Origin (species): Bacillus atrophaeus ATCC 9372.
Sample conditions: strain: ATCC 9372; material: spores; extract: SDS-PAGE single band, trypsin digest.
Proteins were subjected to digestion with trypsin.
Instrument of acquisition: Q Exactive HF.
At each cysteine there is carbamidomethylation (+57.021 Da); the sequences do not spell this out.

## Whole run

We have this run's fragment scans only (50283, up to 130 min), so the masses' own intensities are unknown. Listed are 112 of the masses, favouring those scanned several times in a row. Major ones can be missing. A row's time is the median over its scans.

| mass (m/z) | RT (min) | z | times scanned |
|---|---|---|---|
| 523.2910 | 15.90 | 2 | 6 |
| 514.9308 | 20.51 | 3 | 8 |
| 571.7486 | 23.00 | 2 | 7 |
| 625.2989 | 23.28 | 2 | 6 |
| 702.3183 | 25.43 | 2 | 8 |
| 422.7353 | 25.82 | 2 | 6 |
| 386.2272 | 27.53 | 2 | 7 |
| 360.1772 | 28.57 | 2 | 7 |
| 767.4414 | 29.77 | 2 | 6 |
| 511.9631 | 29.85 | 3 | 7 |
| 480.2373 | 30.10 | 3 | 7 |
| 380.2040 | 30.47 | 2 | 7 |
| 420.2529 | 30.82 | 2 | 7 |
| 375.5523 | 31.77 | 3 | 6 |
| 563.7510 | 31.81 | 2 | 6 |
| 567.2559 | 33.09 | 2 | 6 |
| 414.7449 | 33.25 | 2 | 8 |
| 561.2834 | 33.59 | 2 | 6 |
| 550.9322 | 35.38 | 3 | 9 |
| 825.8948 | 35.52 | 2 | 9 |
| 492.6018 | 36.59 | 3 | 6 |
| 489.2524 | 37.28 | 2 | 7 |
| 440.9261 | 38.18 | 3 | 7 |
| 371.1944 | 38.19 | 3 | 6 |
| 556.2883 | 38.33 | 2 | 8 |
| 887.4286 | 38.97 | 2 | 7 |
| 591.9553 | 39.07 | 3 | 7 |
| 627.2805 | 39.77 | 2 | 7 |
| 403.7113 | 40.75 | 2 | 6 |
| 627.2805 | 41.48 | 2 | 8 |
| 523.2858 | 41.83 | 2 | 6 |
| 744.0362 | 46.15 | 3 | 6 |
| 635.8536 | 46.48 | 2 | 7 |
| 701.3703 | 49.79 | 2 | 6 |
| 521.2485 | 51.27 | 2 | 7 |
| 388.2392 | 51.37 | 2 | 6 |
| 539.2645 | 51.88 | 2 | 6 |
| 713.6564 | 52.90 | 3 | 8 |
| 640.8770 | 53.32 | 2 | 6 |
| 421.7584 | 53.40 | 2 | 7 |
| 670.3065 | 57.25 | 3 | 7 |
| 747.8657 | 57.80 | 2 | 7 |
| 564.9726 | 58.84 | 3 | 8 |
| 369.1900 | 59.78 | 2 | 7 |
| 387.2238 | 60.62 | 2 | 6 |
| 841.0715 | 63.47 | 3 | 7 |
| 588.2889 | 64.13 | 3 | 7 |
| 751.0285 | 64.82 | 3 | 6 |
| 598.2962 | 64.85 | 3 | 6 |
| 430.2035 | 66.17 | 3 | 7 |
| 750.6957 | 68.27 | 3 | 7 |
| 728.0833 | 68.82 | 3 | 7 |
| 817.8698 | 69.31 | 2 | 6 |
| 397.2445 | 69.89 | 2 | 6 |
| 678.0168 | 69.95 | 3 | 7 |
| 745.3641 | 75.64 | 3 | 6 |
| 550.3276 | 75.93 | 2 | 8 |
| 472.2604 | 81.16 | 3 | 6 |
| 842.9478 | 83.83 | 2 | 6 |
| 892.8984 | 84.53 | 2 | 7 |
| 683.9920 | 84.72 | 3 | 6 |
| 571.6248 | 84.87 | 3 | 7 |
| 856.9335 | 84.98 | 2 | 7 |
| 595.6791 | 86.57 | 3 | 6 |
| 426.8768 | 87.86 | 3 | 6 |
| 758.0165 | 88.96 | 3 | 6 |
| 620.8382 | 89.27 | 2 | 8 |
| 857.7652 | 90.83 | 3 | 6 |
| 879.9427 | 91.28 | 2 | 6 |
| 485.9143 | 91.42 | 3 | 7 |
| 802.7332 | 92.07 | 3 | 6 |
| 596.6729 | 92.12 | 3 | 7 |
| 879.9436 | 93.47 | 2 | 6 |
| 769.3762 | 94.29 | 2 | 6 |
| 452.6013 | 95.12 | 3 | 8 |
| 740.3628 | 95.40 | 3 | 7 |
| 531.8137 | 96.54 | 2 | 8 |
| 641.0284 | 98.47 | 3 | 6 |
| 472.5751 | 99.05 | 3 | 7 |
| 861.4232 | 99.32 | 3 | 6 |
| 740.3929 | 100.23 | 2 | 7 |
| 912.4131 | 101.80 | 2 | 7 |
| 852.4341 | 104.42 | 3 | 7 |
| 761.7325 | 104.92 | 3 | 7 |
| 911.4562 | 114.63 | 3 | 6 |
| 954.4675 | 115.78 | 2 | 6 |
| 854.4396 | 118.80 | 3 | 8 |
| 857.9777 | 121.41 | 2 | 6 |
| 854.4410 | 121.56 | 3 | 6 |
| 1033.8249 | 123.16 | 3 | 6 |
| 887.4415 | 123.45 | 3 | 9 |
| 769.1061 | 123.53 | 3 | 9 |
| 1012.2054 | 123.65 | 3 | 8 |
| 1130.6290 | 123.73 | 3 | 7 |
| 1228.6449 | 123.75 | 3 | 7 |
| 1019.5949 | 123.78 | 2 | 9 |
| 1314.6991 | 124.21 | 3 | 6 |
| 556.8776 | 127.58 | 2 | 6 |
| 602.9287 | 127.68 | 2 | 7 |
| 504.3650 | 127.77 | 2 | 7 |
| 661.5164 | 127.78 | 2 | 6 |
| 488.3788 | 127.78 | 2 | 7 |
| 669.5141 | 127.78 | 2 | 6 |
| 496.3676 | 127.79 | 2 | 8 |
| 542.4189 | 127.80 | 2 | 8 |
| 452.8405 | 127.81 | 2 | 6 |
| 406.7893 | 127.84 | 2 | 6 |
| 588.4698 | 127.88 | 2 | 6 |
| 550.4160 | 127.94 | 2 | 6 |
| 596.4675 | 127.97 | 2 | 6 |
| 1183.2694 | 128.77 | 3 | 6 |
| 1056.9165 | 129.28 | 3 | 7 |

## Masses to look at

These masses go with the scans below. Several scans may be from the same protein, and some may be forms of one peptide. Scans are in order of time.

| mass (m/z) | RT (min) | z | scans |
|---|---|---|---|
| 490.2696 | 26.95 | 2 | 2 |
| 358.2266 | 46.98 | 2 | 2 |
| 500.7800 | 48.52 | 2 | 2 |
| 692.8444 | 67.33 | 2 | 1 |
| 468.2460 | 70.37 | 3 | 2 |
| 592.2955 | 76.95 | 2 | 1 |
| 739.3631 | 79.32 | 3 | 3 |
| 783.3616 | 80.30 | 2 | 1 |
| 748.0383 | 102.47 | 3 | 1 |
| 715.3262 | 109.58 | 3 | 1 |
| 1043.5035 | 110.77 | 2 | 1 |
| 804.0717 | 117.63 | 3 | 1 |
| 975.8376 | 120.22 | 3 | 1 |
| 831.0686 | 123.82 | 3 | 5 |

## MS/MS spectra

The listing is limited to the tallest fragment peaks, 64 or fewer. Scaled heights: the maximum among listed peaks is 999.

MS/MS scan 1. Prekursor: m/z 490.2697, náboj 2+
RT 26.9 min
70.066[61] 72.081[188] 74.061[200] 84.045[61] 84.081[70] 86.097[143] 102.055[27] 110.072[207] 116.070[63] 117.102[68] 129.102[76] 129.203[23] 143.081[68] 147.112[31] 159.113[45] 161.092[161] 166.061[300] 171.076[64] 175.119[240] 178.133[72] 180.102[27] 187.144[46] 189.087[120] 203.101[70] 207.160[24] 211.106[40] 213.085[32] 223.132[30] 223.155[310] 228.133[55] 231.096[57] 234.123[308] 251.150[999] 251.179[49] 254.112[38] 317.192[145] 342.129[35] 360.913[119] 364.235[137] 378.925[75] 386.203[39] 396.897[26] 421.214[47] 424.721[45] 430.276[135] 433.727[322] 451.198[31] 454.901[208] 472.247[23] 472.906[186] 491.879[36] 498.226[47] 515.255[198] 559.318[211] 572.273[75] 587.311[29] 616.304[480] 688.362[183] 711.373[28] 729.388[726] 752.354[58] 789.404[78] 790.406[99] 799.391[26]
Fragment assignments:
175.119,y1
515.255,y4
616.304,y5
729.388,y6
433.727,y7 2+
251.150,b2
364.235,b3
498.226,y4-NH3
711.373,y6-H2O
424.721,y7-H2O 2+
223.155,a2
70.066,immonium P
74.061,immonium T
84.045,immonium E-H2O
86.097,immonium L/I
102.055,immonium E
110.072,immonium H
Peptide call: LHITPNER (near certain)
Likely also present: TSTEEIAAR, 2+, precursor 489.25. Ions: b2 189.087, y3 317.192, y4 430.276, y5 559.318, y6 688.362, y7 789.404

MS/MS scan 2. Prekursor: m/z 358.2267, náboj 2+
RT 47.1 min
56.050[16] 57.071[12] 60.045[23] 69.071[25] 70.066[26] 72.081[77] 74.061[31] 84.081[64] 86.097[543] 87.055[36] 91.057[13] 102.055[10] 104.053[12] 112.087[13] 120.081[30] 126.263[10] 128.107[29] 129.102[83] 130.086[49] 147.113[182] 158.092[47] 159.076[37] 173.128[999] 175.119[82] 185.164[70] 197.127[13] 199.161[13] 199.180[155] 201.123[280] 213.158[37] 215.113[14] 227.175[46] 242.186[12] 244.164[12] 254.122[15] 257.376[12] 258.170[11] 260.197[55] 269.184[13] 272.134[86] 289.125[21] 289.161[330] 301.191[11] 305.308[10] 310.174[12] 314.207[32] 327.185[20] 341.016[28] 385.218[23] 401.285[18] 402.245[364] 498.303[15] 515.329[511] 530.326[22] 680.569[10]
Fragment assignments:
175.119,y1
289.161,y3
402.245,y4
515.329,y5
258.170,y5 2+
201.123,b2
314.207,b3
158.092,y1-NH3
215.113,y2-NH3
272.134,y3-NH3
385.218,y4-NH3
498.303,y5-NH3
60.045,a1
173.128,a2
199.180,internal II-CO
227.175,internal II
86.097,immonium L/I
112.087,immonium R-NH3
Peptide call: SIIIGGR (near certain)

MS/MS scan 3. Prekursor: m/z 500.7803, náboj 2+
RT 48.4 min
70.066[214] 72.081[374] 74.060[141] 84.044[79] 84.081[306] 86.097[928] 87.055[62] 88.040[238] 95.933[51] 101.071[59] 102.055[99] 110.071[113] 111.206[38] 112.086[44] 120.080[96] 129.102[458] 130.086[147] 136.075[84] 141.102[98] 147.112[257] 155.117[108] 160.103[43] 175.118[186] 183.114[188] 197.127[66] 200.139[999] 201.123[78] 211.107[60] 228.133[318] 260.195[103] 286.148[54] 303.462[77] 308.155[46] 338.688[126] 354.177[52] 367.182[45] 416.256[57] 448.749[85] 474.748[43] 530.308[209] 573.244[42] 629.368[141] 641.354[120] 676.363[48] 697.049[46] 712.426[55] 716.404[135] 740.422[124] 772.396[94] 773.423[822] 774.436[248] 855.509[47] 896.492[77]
Fragment assignments:
175.118,y1
416.256,y3
530.308,y4
629.368,y5
716.404,y6
773.423,y7
228.133,b2
286.148,y2-NH3
211.107,b2-NH3
354.177,b4-H2O
87.055,a1
200.139,a2
72.081,immonium V
84.044,immonium Q-NH3
86.097,immonium L/I
101.071,immonium Q
112.086,immonium R-NH3
Peptide call: NLGSVNIQR (near certain)

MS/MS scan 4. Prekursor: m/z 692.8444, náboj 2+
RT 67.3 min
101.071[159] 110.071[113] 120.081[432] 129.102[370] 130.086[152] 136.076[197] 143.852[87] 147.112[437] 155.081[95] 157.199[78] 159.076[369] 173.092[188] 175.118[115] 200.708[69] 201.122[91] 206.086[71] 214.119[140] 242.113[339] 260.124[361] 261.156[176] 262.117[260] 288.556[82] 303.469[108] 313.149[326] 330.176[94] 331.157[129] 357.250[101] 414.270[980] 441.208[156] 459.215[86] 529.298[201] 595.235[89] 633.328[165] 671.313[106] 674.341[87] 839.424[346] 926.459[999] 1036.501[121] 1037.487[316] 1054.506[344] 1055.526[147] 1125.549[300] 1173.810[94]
Fragment assignments:
147.112,y1
357.250,y3
414.270,y4
529.298,y5
839.424,y7
926.459,y8
1054.506,y9
1125.549,y10
159.076,b2
260.124,b3
331.157,b4
459.215,b5
129.102,y1-H2O
130.086,y1-NH3
674.341,y6-H2O
1036.501,y9-H2O
1037.487,y9-NH3
242.113,b3-H2O
313.149,b4-H2O
441.208,b5-H2O
155.081,internal GP
173.092,internal TA
101.071,immonium Q
120.081,immonium F
136.076,immonium Y
Peptide call: TGTAQSFYDGPIK (near certain)

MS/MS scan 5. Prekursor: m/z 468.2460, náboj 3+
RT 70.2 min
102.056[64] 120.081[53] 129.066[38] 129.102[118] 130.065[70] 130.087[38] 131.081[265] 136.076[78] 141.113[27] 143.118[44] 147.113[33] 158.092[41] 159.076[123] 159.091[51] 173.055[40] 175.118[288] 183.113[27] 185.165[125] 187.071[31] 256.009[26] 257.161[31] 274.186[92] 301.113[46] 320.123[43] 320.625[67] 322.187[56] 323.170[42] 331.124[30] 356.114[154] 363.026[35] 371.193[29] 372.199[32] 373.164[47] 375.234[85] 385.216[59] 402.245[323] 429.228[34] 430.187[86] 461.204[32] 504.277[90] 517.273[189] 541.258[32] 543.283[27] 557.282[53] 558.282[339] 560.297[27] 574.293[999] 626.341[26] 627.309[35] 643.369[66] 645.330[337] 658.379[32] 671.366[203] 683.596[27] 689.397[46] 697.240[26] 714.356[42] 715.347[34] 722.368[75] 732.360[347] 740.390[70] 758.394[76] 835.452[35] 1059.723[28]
Fragment assignments:
175.118,y1
274.186,y2
402.245,y3
517.273,y4
574.293,y5
645.330,y6
323.170,y6 2+
732.360,y7
158.092,b2 2+
558.282,b4
671.366,b5
758.394,b6
257.161,y2-NH3
385.216,y3-NH3
714.356,y7-H2O
541.258,b4-NH3
740.390,b6-H2O
371.193,b6-NH3 2+
643.369,a5
129.066,internal AG
131.081,internal SA-CO
159.076,internal SA
173.055,internal GD
301.113,internal GDQ
331.124,internal SAGD
373.164,internal WW
430.187,internal WWG
159.091,immonium W
Peptide call: KWWGISAGDQVR (near certain)

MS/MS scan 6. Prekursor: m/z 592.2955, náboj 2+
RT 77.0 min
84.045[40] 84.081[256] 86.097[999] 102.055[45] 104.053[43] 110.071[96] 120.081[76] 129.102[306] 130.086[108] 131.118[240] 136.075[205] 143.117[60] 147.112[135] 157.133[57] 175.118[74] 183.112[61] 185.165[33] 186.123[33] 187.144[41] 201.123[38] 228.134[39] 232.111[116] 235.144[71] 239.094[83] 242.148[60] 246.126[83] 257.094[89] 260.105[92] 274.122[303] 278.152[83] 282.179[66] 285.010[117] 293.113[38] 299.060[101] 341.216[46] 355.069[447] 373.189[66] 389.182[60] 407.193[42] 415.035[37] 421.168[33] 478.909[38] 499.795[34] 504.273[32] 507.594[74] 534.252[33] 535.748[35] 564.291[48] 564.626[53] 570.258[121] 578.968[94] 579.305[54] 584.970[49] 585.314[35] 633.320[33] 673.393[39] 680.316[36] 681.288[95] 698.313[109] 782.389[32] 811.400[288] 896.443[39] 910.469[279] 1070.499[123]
Fragment assignments:
147.112,y1
278.152,y2
407.193,y3
570.258,y4
698.313,y5
811.400,y6
910.469,y7
1070.499,y8
535.748,y8 2+
274.122,b2
373.189,b3
129.102,y1-H2O
130.086,y1-NH3
389.182,y3-H2O
681.288,y5-NH3
246.126,a2
232.111,internal CV-CO
242.148,internal IQ
260.105,internal CV
293.113,internal YE
341.216,internal VIQ
421.168,internal QYE
534.252,internal IQYE
84.045,immonium E-H2O
84.081,immonium K-NH3
86.097,immonium L/I
102.055,immonium E
104.053,immonium M
136.075,immonium Y
Peptide call: ICVIQYEMK (near certain)

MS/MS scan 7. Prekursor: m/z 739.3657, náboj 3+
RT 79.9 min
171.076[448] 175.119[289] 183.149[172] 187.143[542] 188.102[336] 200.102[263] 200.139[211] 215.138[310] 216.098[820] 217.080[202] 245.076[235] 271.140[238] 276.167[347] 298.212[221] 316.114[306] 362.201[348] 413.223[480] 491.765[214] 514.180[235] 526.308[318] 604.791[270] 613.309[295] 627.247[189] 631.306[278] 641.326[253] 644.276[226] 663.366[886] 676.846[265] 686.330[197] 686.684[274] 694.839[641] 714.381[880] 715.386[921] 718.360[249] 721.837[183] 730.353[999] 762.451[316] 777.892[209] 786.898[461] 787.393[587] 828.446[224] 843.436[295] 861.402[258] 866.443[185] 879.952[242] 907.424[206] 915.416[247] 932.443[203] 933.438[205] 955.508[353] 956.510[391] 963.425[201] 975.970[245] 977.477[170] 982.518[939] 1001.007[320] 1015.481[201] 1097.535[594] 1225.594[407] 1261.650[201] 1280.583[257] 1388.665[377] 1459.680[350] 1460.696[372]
Fragment assignments: no ion series assigned
Peptide call: unidentified

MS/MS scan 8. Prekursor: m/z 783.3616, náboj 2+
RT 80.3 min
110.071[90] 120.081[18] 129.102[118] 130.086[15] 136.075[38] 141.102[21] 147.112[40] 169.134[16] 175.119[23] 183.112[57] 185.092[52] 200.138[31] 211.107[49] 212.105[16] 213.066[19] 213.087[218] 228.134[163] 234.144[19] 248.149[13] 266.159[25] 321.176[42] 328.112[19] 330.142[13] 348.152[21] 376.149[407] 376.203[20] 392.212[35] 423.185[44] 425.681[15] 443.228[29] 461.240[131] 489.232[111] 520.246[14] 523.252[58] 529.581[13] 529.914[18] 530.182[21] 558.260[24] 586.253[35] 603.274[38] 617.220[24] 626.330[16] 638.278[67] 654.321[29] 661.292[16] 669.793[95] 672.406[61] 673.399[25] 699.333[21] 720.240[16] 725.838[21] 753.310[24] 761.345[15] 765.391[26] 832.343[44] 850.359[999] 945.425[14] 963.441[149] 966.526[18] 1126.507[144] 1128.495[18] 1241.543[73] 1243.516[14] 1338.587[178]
Fragment assignments:
147.112,y1
234.144,y2
321.176,y3
392.212,y4
523.252,y5
638.278,y6
753.310,y7
850.359,y8
425.681,y8 2+
963.441,y9
1126.507,y10
1241.543,y11
1338.587,y12
669.793,y12 2+
228.134,b2
603.274,b5
129.102,y1-H2O
130.086,y1-NH3
832.343,y8-H2O
945.425,y9-H2O
211.107,b2-NH3
423.185,b4-NH3
586.253,b5-NH3
699.333,b6-NH3
200.138,a2
185.092,internal PD-CO
213.087,internal PD
328.112,internal PDD
376.149,internal PDY
489.232,internal PDYL
617.220,internal PDDMAS
136.075,immonium Y
Peptide call: INPDYLPDDMASSK (near certain)

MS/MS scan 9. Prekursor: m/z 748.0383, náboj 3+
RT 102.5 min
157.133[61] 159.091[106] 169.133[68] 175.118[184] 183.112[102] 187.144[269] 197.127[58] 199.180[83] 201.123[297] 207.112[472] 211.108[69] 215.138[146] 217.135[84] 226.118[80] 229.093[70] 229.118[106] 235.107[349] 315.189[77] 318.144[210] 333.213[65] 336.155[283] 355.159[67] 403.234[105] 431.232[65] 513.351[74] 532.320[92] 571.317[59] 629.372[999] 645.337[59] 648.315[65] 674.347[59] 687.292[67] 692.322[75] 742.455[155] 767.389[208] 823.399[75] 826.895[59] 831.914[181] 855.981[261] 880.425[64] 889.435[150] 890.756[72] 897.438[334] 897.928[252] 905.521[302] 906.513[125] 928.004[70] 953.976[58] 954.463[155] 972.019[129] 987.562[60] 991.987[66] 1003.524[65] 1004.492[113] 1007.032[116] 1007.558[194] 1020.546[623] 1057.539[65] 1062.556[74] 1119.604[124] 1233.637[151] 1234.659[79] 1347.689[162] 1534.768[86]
Fragment assignments:
175.118,y1
532.320,y4
629.372,y5
315.189,y5 2+
742.455,y6
905.521,y7
1020.546,y8
1119.604,y9
1347.689,y11
674.347,y11 2+
767.389,y12 2+
831.914,y13 2+
897.438,y14 2+
953.976,y15 2+
1004.492,y16 2+
235.107,b2
336.155,b3
1003.524,y8-NH3
823.399,y13-NH3 2+
318.144,b3-H2O
431.232,b4-H2O
207.112,a2
187.144,internal TL-CO
197.127,internal TL-H2O
215.138,internal TL
226.118,internal PQ
229.093,internal NN
159.091,immonium W
Peptide call: YATLMEWNNVDYLPQTKR (near certain)

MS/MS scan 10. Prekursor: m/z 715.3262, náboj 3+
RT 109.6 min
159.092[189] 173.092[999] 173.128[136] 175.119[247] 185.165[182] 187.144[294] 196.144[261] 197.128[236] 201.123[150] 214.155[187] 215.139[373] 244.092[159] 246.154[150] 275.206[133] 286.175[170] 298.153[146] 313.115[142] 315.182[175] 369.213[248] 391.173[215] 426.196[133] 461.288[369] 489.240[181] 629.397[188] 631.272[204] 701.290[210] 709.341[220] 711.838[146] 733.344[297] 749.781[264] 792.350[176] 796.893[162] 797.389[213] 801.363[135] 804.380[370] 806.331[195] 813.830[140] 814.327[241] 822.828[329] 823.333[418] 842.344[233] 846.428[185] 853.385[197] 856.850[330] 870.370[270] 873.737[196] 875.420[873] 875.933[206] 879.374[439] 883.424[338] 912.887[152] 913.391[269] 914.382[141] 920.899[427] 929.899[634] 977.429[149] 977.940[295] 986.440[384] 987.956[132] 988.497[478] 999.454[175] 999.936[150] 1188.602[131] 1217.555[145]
Fragment assignments: no ion series assigned
Peptide call: unknown

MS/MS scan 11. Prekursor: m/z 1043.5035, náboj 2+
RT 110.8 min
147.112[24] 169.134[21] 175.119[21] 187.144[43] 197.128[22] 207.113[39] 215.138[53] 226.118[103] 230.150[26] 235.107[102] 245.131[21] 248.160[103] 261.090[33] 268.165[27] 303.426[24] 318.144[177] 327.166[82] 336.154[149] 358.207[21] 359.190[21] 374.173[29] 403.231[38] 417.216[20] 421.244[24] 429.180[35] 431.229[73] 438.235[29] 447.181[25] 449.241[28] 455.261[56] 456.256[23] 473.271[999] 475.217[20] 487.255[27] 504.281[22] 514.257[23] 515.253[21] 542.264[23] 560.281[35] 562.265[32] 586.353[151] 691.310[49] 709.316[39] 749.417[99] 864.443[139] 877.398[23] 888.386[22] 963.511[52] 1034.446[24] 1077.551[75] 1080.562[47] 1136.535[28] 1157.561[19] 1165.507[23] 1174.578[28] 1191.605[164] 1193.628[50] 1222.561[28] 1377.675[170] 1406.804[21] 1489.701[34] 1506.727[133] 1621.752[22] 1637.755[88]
Compared with scan 9, this peptide measures about 156.10 Da lighter. The peaks in common include that scan's b2 and b3. Shifted by that mass: scan 9's y5 to 473.271 (y4 here), y6 to 586.353 (y5 here), y7 to 749.417 (y6 here), y8 to 864.443 (y7 here), y9 to 963.511 (y8 here).
Fragment assignments:
147.112,y1
248.160,y2
473.271,y4
586.353,y5
749.417,y6
864.443,y7
963.511,y8
1077.551,y9
1191.605,y10
1377.675,y11
1506.727,y12
1637.755,y13
235.107,b2
336.154,b3
449.241,b4
709.316,b6
1222.561,b10
230.150,y2-H2O
358.207,y3-H2O
359.190,y3-NH3
455.261,y4-H2O
1174.578,y10-NH3
1489.701,y12-NH3
318.144,b3-H2O
431.229,b4-H2O
562.265,b5-H2O
691.310,b6-H2O
207.113,a2
421.244,a4
187.144,internal TL-CO
197.128,internal TL-H2O
215.138,internal TL
226.118,internal PQ
245.131,internal LM
261.090,internal ME
327.166,internal PQT
374.173,internal LME
417.216,internal ATLM
475.217,internal TLME
Peptide call: YATLMEWNNVDYLPQTK (near certain)

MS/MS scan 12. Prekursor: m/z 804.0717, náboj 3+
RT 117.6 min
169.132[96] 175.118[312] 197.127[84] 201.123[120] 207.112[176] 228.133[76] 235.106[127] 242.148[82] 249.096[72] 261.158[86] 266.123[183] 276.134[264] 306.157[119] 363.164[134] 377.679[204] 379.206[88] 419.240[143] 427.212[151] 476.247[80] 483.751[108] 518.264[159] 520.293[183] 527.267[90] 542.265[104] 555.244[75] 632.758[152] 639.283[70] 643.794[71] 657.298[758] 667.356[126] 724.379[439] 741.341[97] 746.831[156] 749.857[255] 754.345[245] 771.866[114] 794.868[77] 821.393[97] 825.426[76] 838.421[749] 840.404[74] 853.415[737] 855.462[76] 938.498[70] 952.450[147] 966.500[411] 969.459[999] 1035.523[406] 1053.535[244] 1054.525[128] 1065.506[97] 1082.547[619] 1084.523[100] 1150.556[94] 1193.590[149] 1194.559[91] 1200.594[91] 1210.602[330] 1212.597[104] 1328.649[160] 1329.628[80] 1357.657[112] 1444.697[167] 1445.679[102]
Fragment assignments:
175.118,y1
306.157,y2
419.240,y3
520.293,y4
667.356,y5
724.379,y6
838.421,y7
969.459,y8
1082.547,y9
1210.602,y10
1357.657,y11
1444.697,y12
266.123,b2
379.206,b3
542.265,b4
657.298,b5
754.345,b6
377.679,b6 2+
853.415,b7
427.212,b7 2+
966.500,b8
483.751,b8 2+
1053.535,b9
527.267,b9 2+
1200.594,b10
1328.649,b11
821.393,y7-NH3
1065.506,y9-NH3
1193.590,y10-NH3
249.096,b2-NH3
639.283,b5-H2O
1035.523,b9-H2O
518.264,b9-H2O 2+
825.426,a7
938.498,a8
169.132,internal PV-CO
197.127,internal PV
201.123,internal LS
207.112,internal SF-CO
235.106,internal SF
242.148,internal QI
276.134,internal FQ
363.164,internal SFQ
476.247,internal LSFQ
Peptide call: HQIYDPVLSFQLMNGFTLMR (near certain)

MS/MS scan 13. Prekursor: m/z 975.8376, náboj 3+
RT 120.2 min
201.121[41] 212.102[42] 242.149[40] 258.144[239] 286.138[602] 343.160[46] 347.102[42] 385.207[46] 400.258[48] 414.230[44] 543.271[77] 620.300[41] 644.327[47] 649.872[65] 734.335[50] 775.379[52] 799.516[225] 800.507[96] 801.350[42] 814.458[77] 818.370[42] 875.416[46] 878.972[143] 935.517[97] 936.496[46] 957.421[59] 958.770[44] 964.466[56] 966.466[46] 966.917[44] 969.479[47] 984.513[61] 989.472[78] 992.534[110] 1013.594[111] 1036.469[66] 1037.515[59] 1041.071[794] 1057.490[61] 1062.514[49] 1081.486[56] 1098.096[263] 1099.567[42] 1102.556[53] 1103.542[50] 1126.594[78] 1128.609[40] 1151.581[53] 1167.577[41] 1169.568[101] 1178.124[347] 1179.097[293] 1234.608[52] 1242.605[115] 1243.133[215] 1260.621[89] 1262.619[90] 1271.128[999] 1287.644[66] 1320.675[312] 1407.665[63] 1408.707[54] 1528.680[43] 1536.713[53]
Fragment assignments:
799.516,y6
400.258,y6 2+
1013.594,y8
649.872,y11 2+
814.458,y14 2+
878.972,y15 2+
935.517,y16 2+
992.534,y17 2+
1041.071,y18 2+
1098.096,y19 2+
1178.124,y20 2+
1271.128,y22 2+
1320.675,y23 2+
286.138,b3
385.207,b4
1528.680,b14
1262.619,y22-NH3 2+
258.144,a3
212.102,internal NP
347.102,internal GEC
Peptide call: DGIVGECNPNIEMVVIGDVDLEILRR (very likely)

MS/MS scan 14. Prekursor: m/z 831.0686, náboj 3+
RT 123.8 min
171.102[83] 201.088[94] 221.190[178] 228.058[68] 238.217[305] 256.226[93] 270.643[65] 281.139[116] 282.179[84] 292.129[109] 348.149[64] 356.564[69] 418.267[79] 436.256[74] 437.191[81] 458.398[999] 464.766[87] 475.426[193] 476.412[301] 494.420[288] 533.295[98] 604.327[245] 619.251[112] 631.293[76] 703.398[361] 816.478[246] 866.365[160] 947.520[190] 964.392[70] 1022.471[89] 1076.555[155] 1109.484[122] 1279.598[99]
Fragment assignments: no ion series assigned
Peptide call: none found
A peptide near this m/z would explain some peaks: GYAMNVAETASTFAEMIVADATVK, 3+, precursor 830.73. Ions: b3 292.129, y4 418.267, y5 533.295, y6 604.327, y7 703.398, y8 816.478, y9 947.520

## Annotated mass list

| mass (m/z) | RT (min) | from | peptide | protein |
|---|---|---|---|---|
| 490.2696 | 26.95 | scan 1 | LHITPNER | Amidohydrolase (A0ABN3Z6H7) |
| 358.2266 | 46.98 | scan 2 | SIIIGGR | Amidohydrolase (A0ABN3Z6H7) |
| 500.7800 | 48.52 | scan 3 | NLGSVNIQR | serine-type D-Ala-D-Ala carboxypeptidase (A0ABM5LZE6) |
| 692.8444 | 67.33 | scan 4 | TGTAQSFYDGPIK | serine-type D-Ala-D-Ala carboxypeptidase (A0ABM5LZE6) |
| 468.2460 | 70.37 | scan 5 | KWWGISAGDQVR | Amidohydrolase (A0ABN3Z6H7) |
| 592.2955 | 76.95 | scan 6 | ICVIQYEMK | Amidohydrolase (A0ABN3Z6H7) |
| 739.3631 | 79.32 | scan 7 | unlabelled | - |
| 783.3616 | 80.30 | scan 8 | INPDYLPDDMASSK | Amidohydrolase (A0ABN3Z6H7) |
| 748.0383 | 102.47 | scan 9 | YATLMEWNNVDYLPQTKR | Amidohydrolase (A0ABN3Z6H7) |
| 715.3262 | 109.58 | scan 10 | unlabelled | - |
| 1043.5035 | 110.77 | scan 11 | YATLMEWNNVDYLPQTK | Amidohydrolase (A0ABN3Z6H7) |
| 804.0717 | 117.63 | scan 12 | HQIYDPVLSFQLMNGFTLMR | Amidohydrolase (A0ABN3Z6H7) |
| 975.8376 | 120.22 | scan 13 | DGIVGECNPNIEMVVIGDVDLEILRR | Amidohydrolase (A0ABN3Z6H7) |
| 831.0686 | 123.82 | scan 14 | unlabelled | - |

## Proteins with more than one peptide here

- Scans 1, 2, 5, 6, 8, 9, 11, 12 and 13: 9 peptides of Amidohydrolase (BATR1942_02220, A0ABN3Z6H7). These scans cover residues 140-146, 169-220, 230-238, 345-364 and 463-488 of its 512 residues.
- Scans 3 and 4: 2 peptides of serine-type D-Ala-D-Ala carboxypeptidase (BATR1942_10815, A0ABM5LZE6). These scans cover residues 436-444 and 616-628 of its 714 residues.